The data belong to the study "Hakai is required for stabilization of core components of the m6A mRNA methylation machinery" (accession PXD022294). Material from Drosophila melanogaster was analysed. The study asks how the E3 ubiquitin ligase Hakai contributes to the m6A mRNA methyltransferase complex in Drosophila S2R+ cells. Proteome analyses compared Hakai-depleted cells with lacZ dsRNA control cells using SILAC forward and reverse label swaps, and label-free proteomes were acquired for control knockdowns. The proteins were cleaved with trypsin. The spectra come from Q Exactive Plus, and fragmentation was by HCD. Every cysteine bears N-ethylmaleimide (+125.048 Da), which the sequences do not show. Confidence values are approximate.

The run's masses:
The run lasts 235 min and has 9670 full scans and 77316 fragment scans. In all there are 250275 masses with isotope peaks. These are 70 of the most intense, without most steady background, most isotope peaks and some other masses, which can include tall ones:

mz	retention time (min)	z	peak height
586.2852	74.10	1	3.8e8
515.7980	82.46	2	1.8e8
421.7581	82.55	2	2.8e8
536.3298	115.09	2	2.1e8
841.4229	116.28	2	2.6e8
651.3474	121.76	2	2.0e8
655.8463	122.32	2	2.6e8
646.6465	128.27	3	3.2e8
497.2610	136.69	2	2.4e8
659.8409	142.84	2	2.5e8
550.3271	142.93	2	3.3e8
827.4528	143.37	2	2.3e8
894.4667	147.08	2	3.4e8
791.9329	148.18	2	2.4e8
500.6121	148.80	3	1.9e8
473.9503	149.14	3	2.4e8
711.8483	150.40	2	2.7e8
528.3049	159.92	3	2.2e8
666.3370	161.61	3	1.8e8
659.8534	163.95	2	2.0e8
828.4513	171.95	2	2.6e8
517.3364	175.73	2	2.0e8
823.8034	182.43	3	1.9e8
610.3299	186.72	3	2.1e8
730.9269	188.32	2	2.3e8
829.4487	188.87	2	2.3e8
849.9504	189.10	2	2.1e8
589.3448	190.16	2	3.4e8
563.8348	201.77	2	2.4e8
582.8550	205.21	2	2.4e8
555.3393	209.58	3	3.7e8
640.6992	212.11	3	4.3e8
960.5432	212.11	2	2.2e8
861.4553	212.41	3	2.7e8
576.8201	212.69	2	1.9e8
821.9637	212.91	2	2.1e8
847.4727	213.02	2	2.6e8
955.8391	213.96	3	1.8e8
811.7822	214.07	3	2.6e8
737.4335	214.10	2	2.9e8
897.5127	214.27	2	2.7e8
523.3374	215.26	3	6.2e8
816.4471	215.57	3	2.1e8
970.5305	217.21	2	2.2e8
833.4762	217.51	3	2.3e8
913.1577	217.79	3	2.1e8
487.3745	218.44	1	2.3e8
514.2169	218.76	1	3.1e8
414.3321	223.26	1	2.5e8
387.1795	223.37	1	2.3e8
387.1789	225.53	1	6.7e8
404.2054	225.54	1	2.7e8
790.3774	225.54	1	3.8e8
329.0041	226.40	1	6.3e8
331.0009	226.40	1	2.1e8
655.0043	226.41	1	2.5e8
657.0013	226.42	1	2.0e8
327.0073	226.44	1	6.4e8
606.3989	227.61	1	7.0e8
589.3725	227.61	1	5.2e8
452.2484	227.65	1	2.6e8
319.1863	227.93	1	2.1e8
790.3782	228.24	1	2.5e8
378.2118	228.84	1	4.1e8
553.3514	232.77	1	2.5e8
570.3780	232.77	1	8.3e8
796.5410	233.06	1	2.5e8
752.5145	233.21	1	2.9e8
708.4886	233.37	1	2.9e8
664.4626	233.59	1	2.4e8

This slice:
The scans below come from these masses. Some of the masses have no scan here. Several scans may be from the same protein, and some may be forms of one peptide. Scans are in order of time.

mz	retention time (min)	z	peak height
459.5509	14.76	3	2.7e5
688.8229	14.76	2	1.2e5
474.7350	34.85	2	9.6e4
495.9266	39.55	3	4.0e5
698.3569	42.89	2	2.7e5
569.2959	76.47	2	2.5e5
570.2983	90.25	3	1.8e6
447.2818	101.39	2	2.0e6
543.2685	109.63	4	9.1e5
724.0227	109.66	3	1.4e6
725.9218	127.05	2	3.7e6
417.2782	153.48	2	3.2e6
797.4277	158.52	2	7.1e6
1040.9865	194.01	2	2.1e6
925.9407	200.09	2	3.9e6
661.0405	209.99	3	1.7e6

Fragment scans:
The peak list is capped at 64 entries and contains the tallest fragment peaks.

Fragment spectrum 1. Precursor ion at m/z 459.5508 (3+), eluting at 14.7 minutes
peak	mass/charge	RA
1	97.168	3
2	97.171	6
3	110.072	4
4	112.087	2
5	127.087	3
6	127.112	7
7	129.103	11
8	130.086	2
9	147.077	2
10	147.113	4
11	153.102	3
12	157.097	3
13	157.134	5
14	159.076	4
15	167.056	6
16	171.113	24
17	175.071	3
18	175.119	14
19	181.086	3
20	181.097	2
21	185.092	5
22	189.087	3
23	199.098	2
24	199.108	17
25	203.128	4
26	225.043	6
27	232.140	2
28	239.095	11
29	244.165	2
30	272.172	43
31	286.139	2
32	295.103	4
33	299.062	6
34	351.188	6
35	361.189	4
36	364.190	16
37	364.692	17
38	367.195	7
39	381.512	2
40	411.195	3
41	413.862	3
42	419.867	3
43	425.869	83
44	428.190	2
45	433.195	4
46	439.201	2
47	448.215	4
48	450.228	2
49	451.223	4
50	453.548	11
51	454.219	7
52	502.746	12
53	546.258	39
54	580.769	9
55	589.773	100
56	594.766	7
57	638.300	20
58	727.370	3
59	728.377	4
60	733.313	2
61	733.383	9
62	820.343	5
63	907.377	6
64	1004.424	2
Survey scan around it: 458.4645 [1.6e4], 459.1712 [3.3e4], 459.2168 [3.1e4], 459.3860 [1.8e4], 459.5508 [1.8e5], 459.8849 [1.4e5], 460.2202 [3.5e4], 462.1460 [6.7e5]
Leading candidate: TPSSSSESGREPR 99%
From: Bromodomain containing 7/9 (Brd7-9, Q9VLX2)
Explained peaks:
175.12 → y1
272.17 → y2
351.19 → y6++
502.75 → y9++
546.26 → y10++
589.77 → y11++
638.30 → y12++
425.87 → y12+++
199.11 → b2
286.14 → b3
580.77 → y11-H2O++
181.10 → b2-H2O
171.11 → a2
453.55 → precursor-H2O+++
147.08 → int(SS-CO)
157.10 → int(PS-CO)
175.07 → int(SS)
185.09 → int(PS)
112.09 → imm. R-NH3

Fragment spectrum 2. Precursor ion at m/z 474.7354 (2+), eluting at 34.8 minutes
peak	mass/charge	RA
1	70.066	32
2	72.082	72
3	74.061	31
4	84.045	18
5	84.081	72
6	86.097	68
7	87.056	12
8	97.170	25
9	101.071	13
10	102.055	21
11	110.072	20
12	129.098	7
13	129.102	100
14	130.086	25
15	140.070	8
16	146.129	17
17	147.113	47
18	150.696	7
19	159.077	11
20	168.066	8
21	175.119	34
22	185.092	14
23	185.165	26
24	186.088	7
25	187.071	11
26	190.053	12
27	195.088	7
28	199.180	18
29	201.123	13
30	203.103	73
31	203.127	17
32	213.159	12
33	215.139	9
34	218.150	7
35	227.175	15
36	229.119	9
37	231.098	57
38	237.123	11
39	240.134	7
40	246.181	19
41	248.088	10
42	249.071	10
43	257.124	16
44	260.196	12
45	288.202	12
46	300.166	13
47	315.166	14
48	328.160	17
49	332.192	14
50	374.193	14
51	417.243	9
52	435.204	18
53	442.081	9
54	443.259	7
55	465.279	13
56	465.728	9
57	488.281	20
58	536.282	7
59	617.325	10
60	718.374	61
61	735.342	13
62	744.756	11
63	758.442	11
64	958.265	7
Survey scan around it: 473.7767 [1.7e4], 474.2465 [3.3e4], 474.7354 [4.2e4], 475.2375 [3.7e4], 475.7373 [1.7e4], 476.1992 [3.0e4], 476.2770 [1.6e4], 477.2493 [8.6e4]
Leading candidate: TETEAELR 99%
From: Putative 1-phosphatidylinositol 3-phosphate 5-kinase (fab1, O96838)
Explained peaks:
175.12 → y1
288.20 → y2
417.24 → y3
488.28 → y4
617.33 → y5
718.37 → y6
231.10 → b2
300.17 → y5-H2O++
74.06 → a1
203.10 → a2
465.73 → precursor-H2O++
84.05 → imm. E-H2O
86.10 → imm. L/I
102.06 → imm. E

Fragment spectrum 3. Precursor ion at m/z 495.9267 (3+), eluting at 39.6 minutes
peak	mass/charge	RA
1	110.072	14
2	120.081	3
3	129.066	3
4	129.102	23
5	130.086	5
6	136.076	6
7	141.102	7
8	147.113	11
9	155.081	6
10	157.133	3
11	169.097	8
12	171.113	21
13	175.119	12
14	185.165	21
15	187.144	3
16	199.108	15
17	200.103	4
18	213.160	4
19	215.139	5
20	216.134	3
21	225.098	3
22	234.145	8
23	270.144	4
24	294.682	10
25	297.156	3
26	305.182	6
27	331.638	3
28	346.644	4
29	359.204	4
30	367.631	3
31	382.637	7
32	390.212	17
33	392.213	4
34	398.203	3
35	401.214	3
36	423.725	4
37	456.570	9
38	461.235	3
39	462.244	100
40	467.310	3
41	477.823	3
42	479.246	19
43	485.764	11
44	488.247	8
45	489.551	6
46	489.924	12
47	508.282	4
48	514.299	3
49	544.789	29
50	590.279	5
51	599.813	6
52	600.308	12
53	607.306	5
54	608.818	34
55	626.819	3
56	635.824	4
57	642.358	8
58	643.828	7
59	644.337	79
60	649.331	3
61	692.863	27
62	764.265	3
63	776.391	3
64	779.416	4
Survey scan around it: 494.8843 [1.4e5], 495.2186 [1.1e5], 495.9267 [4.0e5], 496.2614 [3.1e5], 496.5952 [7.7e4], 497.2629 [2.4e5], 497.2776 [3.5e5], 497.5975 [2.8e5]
Leading candidate: TPAQLEEEERKR 99%
From: Bromodomain containing 7/9 (Brd7-9, Q9VLX2)
Explained peaks:
175.12 → y1
294.68 → y4++
359.20 → y5++
423.73 → y6++
488.25 → y7++
544.79 → y8++
608.82 → y9++
644.34 → y10++
692.86 → y11++
462.24 → y11+++
199.11 → b2
270.14 → b3
398.20 → b4
479.25 → y7-H2O++
599.81 → y9-H2O++
600.31 → y9-NH3++
635.82 → y10-NH3++
171.11 → a2
489.92 → precursor-H2O+++
141.10 → int(PA-CO)
169.10 → int(PA)
200.10 → int(AQ)
297.16 → int(PAQ)

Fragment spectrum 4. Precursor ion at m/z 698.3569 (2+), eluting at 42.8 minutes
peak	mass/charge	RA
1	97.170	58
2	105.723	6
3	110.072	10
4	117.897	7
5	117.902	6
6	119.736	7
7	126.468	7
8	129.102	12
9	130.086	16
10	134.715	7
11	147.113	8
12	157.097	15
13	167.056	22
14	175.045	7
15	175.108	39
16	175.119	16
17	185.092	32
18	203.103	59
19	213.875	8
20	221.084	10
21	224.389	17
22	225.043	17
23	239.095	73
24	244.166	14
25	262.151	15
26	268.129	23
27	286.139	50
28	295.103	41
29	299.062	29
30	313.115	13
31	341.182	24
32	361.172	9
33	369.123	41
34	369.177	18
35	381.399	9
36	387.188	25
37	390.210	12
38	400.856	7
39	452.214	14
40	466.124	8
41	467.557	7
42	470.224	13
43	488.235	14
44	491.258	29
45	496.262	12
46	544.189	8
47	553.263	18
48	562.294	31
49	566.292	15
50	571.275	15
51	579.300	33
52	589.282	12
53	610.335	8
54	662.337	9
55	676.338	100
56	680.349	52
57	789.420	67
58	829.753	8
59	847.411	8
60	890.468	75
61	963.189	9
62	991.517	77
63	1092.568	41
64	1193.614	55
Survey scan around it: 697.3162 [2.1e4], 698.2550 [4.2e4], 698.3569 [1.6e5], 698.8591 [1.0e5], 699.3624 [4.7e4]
Leading candidate: TTTTTTINATQSR 99%
From: ATR-interacting protein mus304 (mus304, Q9VVN4)
Explained peaks:
175.12 → y1
262.15 → y2
390.21 → y3
491.26 → y4
562.29 → y5
676.34 → y6
789.42 → y7
890.47 → y8
991.52 → y9
496.26 → y9++
1092.57 → y10
1193.61 → y11
203.10 → b2
185.09 → b2-H2O
286.14 → b3-H2O
387.19 → b4-H2O
488.24 → b5-H2O
589.28 → b6-H2O
175.11 → a2

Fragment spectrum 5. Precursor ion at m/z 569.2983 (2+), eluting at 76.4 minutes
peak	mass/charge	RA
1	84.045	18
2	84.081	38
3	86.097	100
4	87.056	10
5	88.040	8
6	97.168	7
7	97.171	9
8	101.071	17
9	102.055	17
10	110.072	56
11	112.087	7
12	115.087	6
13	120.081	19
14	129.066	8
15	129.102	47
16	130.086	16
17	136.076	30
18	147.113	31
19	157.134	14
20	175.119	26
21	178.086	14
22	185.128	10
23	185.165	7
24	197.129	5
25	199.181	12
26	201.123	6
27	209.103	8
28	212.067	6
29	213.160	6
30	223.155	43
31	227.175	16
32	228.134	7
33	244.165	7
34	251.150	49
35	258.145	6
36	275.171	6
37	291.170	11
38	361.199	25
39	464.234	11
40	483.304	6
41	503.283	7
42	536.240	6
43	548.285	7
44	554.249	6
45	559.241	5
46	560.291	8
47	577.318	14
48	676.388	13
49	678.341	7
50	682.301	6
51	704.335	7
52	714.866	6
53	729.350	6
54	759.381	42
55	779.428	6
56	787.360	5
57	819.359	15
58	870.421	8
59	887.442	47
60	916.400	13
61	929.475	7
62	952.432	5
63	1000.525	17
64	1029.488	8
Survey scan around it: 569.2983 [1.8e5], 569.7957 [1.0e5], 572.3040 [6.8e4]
Leading candidate: HLQPENLMR 55%
From: Bromodomain containing 7/9 (Brd7-9, Q9VLX2), if the peptide is right
Explained peaks:
175.12 → y1
759.38 → y6
887.44 → y7
1000.53 → y8
251.15 → b2
870.42 → y7-NH3
361.20 → b3-H2O
223.16 → a2
560.29 → precursor-H2O++
228.13 → int(NL)
84.05 → imm. E-H2O
86.10 → imm. L/I
87.06 → imm. N
101.07 → imm. Q
102.06 → imm. E
110.07 → imm. H
112.09 → imm. R-NH3

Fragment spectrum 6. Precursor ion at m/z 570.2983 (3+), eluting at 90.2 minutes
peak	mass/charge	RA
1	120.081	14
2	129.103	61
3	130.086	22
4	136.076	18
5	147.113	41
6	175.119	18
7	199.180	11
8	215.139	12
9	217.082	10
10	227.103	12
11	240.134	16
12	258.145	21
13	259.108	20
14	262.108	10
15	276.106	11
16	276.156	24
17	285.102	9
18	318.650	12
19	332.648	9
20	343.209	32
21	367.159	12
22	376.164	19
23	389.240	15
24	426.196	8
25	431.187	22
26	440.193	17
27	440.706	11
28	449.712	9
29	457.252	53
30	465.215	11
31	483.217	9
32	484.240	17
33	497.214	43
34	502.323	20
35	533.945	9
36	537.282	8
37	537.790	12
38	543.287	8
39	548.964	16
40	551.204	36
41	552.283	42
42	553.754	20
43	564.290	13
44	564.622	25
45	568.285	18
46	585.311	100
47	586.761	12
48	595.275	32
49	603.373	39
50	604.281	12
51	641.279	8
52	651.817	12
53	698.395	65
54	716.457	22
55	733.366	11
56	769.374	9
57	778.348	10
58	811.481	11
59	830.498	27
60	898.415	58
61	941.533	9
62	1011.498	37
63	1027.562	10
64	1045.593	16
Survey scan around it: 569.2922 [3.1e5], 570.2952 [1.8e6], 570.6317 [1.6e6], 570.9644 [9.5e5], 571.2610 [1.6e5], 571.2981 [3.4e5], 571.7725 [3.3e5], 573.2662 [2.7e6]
Leading candidate: M(ox)HEHLSQNLTLIEK 90%
From: Bromodomain containing 7/9 (Brd7-9, Q9VLX2)
Explained peaks:
147.11 → y1
276.16 → y2
389.24 → y3
502.32 → y4
603.37 → y5
716.46 → y6
830.50 → y7
1045.59 → y9
285.10 → b2
551.20 → b4
276.11 → b4++
332.65 → b5++
376.16 → b6++
440.19 → b7++
497.21 → b8++
553.75 → b9++
604.28 → b10++
129.10 → y1-H2O
130.09 → y1-NH3
258.15 → y2-H2O
941.53 → y8-NH3
367.16 → b6-H2O++
431.19 → b7-H2O++
595.28 → b10-H2O++
651.82 → b11-H2O++
548.96 → precursor-CH4SO+++
564.29 → precursor-H2O+++
564.62 → precursor-NH3+++
215.14 → int(LT)

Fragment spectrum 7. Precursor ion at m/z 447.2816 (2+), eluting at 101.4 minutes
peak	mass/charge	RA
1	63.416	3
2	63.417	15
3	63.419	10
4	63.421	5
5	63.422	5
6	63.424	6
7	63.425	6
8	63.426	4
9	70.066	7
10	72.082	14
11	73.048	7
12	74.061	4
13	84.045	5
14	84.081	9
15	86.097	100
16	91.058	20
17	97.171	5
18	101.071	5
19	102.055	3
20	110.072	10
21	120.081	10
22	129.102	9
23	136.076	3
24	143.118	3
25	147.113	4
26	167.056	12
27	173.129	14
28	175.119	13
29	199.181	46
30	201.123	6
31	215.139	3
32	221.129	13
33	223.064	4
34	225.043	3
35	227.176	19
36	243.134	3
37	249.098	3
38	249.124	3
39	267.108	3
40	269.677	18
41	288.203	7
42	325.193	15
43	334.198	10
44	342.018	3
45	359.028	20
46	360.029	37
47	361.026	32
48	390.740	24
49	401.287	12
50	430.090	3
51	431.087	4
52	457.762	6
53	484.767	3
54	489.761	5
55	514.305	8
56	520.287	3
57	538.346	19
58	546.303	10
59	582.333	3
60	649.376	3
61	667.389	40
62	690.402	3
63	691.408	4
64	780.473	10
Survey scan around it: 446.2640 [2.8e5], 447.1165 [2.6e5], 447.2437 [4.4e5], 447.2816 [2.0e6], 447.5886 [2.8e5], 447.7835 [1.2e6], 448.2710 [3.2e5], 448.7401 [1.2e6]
Leading candidate: LLEHLLR 60% / LIEHILR 40%
From: Bromodomain containing 7/9 (Brd7-9, Q9VLX2)
Explained peaks (top candidate):
175.12 → y1
288.20 → y2
401.29 → y3
538.35 → y4
269.68 → y4++
667.39 → y5
334.20 → y5++
780.47 → y6
390.74 → y6++
227.18 → b2
649.38 → y5-H2O
325.19 → y5-H2O++
199.18 → a2
215.14 → int(LE-CO)
243.13 → int(LE)
249.10 → int(EH-H2O)
267.11 → int(EH)
84.05 → imm. E-H2O
86.10 → imm. L/I
102.06 → imm. E
110.07 → imm. H

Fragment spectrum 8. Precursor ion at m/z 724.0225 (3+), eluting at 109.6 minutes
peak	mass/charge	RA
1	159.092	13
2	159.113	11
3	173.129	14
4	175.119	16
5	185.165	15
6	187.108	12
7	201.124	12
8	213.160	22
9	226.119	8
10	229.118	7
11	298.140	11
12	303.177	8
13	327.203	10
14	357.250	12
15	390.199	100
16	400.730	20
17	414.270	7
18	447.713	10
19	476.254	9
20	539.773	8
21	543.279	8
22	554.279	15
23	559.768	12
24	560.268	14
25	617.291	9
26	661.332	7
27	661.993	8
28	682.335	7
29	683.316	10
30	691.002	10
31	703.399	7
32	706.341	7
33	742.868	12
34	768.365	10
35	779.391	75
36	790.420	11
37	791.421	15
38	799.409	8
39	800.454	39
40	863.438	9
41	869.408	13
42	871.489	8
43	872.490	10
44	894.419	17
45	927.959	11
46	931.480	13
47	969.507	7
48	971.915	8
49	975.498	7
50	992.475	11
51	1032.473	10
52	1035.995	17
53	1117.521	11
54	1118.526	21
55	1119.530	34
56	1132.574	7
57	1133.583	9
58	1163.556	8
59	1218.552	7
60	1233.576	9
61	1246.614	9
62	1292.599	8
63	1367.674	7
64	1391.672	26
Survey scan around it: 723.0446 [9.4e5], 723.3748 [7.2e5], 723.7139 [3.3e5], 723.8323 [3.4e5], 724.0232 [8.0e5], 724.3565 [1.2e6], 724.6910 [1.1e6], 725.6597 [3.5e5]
Leading candidate: VSEEQLYKDALDPQNHQR 99%
From: Putative 1-phosphatidylinositol 3-phosphate 5-kinase (fab1, O96838)
Explained peaks:
175.12 → y1
303.18 → y2
554.28 → y4
682.34 → y5
779.39 → y6
390.20 → y6++
894.42 → y7
447.71 → y7++
539.77 → y9++
661.33 → y11++
742.87 → y12++
799.41 → y13++
863.44 → y14++
927.96 → y15++
992.48 → y16++
661.99 → y16+++
1036.00 → y17++
691.00 → y17+++
187.11 → b2
1163.56 → b10
1391.67 → b12
298.14 → b3-H2O
159.11 → a2
201.12 → int(LD-CO)
226.12 → int(PQ)
229.12 → int(LD)

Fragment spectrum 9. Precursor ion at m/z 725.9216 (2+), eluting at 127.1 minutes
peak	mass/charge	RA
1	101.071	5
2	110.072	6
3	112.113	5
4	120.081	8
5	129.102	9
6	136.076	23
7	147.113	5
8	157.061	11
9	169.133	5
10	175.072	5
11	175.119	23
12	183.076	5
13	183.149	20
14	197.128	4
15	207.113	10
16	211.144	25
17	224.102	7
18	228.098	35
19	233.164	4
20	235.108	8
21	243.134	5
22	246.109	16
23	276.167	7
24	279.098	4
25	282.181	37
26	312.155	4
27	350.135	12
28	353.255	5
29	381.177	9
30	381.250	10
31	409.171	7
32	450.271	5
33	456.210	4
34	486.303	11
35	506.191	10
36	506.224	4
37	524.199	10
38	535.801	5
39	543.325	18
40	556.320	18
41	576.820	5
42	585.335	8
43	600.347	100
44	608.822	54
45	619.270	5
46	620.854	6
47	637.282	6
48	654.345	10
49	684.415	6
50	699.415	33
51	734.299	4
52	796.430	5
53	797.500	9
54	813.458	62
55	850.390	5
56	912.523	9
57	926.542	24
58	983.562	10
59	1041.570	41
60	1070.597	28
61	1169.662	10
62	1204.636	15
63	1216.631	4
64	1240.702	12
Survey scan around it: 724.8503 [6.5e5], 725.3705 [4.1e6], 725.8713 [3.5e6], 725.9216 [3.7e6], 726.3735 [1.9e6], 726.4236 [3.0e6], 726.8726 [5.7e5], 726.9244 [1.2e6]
Leading candidate: no confident match
Part of the spectrum fits: SSAYDLNVGGPLTR (2+), giving b2 175.07, y1 175.12, b3 246.11, y2 276.17, b4 409.17, y4 486.30, b5 524.20, y5 543.33, y6 600.35, b6 637.28, y7 699.42, y8 813.46, b8 850.39, y9 926.54, y10 1041.57, y11 1204.64

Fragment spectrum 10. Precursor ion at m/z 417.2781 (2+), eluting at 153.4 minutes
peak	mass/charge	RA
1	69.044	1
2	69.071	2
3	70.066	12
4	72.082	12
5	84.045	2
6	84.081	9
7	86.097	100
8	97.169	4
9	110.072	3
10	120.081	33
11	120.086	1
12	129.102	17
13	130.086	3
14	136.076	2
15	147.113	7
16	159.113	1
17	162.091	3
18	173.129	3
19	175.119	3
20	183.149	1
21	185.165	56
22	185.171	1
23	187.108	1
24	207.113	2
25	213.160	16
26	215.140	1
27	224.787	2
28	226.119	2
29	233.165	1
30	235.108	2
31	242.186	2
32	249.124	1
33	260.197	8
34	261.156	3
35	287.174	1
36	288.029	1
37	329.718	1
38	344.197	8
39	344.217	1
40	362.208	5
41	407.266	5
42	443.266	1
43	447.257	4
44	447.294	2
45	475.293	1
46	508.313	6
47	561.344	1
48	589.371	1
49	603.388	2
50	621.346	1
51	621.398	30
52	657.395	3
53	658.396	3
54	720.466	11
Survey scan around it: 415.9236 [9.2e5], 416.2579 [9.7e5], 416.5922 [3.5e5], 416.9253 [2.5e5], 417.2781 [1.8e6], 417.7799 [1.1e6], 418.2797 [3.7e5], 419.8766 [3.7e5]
Leading candidate: IVLTFLK 95%
From: Putative 1-phosphatidylinositol 3-phosphate 5-kinase (fab1, O96838)
Explained peaks:
147.11 → y1
260.20 → y2
407.27 → y3
508.31 → y4
621.40 → y5
720.47 → y6
213.16 → b2
129.10 → y1-H2O
130.09 → y1-NH3
242.19 → y2-H2O
603.39 → y5-H2O
185.17 → a2
215.14 → int(LT)
249.12 → int(TF)
344.20 → int(LTF-H2O)
362.21 → int(LTF)
475.29 → int(LTFL)
72.08 → imm. V
84.08 → imm. K-NH3
86.10 → imm. L/I
120.08 → imm. F

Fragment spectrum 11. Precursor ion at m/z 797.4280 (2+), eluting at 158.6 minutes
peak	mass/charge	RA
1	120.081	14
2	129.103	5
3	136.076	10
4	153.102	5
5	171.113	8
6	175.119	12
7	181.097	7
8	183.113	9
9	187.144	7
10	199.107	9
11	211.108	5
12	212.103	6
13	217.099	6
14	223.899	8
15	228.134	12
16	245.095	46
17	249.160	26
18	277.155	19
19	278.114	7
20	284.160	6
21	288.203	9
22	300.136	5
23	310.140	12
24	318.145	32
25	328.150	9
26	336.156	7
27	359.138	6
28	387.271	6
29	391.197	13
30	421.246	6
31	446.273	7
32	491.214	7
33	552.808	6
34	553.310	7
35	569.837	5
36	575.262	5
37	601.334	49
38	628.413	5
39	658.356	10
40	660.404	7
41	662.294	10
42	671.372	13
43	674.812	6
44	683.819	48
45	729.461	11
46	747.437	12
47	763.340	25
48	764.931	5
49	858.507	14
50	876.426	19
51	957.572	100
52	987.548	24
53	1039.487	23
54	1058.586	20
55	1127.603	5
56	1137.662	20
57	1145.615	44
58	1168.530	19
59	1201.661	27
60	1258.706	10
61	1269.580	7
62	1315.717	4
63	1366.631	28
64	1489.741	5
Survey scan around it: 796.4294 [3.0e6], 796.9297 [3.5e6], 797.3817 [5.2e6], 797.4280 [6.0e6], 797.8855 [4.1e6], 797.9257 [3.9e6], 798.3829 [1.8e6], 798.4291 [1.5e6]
Leading candidate: FSTLSAEETQLVLR 99%
From: Bromodomain containing 7/9 (Brd7-9, Q9VLX2)
Explained peaks:
175.12 → y1
288.20 → y2
387.27 → y3
628.41 → y5
729.46 → y6
858.51 → y7
987.55 → y8
1058.59 → y9
1145.62 → y10
1258.71 → y11
336.16 → b3
421.25 → y7-NH3++
1127.60 → y10-H2O
671.37 → y12-H2O++
217.10 → b2-H2O
318.15 → b3-H2O
120.08 → imm. F
Probably mixed in: LNPTEYLTSTACR (2+), giving b2 228.13, y4 575.26, y5 662.29, y6 763.34, y7 876.43, y8 1039.49, y9 1168.53, y10 1269.58, y11 1366.63

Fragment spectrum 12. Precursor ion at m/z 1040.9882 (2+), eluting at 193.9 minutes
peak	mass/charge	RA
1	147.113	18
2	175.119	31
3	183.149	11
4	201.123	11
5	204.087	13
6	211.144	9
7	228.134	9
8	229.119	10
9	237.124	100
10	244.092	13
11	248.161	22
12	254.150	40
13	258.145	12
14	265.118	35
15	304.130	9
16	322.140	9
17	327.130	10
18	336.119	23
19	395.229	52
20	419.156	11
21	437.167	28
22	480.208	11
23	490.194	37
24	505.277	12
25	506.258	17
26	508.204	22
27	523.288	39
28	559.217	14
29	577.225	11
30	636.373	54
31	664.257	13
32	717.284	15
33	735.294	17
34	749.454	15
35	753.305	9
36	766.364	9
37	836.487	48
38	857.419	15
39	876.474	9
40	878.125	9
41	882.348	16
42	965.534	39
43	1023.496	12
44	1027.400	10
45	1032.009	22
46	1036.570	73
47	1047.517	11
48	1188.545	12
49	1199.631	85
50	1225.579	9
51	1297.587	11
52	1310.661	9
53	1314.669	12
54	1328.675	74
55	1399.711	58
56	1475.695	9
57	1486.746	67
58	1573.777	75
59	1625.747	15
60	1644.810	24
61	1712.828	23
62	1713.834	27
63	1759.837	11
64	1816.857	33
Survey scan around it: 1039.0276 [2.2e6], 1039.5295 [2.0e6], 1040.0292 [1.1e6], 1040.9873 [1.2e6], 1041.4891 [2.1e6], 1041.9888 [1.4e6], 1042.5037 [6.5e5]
Leading candidate: TYGDASSAEYAESILQFTK 99%
From: Bromodomain containing 7/9 (Brd7-9, Q9VLX2)
Explained peaks:
147.11 → y1
248.16 → y2
395.23 → y3
523.29 → y4
636.37 → y5
749.45 → y6
836.49 → y7
965.53 → y8
1036.57 → y9
1199.63 → y10
1328.68 → y11
1399.71 → y12
1486.75 → y13
1573.78 → y14
1644.81 → y15
1759.84 → y16
1816.86 → y17
265.12 → b2
322.14 → b3
437.17 → b4
508.20 → b5
753.31 → b8
882.35 → b9
505.28 → y4-H2O
506.26 → y4-NH3
1310.66 → y11-H2O
304.13 → b3-H2O
419.16 → b4-H2O
490.19 → b5-H2O
577.23 → b6-H2O
664.26 → b7-H2O
735.29 → b8-H2O
1027.40 → b10-H2O
237.12 → a2
480.21 → a5
201.12 → int(SI)
244.09 → int(GDA)
336.12 → int(YGD)

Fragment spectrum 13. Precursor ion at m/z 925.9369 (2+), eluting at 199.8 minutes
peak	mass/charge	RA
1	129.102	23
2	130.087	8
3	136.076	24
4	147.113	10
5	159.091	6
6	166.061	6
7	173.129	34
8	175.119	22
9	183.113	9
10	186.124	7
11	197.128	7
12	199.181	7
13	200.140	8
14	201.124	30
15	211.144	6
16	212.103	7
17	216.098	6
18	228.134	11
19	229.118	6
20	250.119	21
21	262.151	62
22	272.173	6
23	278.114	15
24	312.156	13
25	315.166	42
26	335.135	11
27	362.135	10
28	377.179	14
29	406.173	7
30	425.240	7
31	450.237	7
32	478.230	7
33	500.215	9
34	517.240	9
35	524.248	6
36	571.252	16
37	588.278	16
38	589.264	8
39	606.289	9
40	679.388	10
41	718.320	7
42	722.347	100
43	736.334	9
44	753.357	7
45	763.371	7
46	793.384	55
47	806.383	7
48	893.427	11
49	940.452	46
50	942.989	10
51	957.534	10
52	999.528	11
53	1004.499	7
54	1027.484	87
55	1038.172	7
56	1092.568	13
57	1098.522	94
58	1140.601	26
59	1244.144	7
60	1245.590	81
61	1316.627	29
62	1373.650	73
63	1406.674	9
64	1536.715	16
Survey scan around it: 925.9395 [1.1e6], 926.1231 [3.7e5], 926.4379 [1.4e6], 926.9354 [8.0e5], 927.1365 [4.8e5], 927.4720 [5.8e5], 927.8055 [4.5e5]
Leading candidate: SLNYGAFASFAPTFDSR 99%
From: Bromodomain containing 7/9 (Brd7-9, Q9VLX2)
Explained peaks:
175.12 → y1
262.15 → y2
377.18 → y3
524.25 → y4
722.35 → y6
793.38 → y7
940.45 → y8
1027.48 → y9
1098.52 → y10
1245.59 → y11
1316.63 → y12
1373.65 → y13
1536.72 → y14
201.12 → b2
315.17 → b3
478.23 → b4
606.29 → b6
753.36 → b7
183.11 → b2-H2O
517.24 → b5-H2O
588.28 → b6-H2O
589.26 → b6-NH3
736.33 → b7-NH3
806.38 → b8-H2O
173.13 → a2
450.24 → a4
200.14 → int(LN-CO)
228.13 → int(LN)
250.12 → int(NY-CO)
278.11 → int(NY)
335.14 → int(NYG)
406.17 → int(NYGA)
136.08 → imm. Y

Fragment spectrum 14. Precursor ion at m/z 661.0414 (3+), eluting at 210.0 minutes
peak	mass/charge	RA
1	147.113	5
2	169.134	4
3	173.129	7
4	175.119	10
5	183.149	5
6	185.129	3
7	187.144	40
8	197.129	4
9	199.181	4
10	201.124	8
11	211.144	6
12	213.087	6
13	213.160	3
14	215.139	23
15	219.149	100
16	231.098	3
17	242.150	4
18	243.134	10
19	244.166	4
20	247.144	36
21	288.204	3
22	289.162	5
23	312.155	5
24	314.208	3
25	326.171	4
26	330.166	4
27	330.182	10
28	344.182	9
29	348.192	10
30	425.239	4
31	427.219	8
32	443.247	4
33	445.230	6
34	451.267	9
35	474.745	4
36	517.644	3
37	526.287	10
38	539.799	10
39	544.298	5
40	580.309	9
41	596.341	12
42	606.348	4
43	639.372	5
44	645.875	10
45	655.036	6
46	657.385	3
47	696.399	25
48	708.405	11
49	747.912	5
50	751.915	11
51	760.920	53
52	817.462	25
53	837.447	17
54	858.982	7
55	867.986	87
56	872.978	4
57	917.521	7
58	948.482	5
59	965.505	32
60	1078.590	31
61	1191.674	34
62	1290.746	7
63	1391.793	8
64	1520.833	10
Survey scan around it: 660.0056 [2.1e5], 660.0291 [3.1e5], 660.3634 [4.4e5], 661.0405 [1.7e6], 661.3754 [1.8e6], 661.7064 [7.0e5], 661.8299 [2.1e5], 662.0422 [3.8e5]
Leading candidate: FVTIETVLLQEKEYLR 99%
From: Putative 1-phosphatidylinositol 3-phosphate 5-kinase (fab1, O96838)
Explained peaks:
175.12 → y1
288.20 → y2
451.27 → y3
580.31 → y4
708.41 → y5
837.45 → y6
965.51 → y7
1078.59 → y8
539.80 → y8++
1191.67 → y9
596.34 → y9++
1290.75 → y10
645.88 → y10++
1391.79 → y11
696.40 → y11++
1520.83 → y12
760.92 → y12++
817.46 → y13++
867.99 → y14++
917.52 → y15++
247.14 → b2
348.19 → b3
948.48 → y7-NH3
474.75 → y7-NH3++
751.92 → y12-H2O++
858.98 → y14-H2O++
330.18 → b3-H2O
219.15 → a2
655.04 → precursor-H2O+++
173.13 → int(VT-CO)
187.14 → int(TI-CO)
197.13 → int(TI-H2O)
201.12 → int(VT)
213.09 → int(ET-H2O)
213.16 → int(VL)
215.14 → int(TI)
231.10 → int(ET)
242.15 → int(LQ)
243.13 → int(IE)
312.16 → int(ETV-H2O)
314.21 → int(VTI)
326.17 → int(TIE-H2O)
330.17 → int(ETV)
344.18 → int(TIE)
445.23 → int(TIET)

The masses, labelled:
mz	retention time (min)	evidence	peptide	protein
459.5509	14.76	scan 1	TPSSSSESGREPR	Brd7-9
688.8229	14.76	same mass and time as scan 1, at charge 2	TPSSSSESGREPR	Brd7-9
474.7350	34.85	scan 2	TETEAELR	fab1
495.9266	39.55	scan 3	TPAQLEEEERKR	Brd7-9
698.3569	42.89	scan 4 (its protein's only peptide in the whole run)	TTTTTTINATQSR	mus304 (rests on one peptide)
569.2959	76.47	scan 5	HLQPENLMR (uncertain)	Brd7-9, if the peptide is right
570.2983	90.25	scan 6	M(ox)HEHLSQNLTLIEK	Brd7-9
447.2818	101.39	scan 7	LLEHLLR (I or L uncertain)	Brd7-9
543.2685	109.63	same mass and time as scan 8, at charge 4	VSEEQLYKDALDPQNHQR	fab1
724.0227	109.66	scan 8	VSEEQLYKDALDPQNHQR	fab1
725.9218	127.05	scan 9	unknown	-
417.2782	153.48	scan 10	IVLTFLK	fab1
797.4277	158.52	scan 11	FSTLSAEETQLVLR	Brd7-9
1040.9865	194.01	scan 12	TYGDASSAEYAESILQFTK	Brd7-9
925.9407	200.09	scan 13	SLNYGAFASFAPTFDSR	Brd7-9
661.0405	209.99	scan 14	FVTIETVLLQEKEYLR	fab1

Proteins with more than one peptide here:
- Scans 1, 3, 6, 7, 11, 12 and 13: 7 peptides of Bromodomain containing 7/9 (Brd7-9, Q9VLX2). These scans cover residues 255-267, 283-289, 430-441, 549-598 and 705-718 of its 861 residues. Scan 5 may belong here too.
- Scans 2, 8, 10 and 14: 4 peptides of Putative 1-phosphatidylinositol 3-phosphate 5-kinase (fab1, O96838). These scans cover residues 244-250, 566-581, 737-744 and 939-956 of its 1809 residues.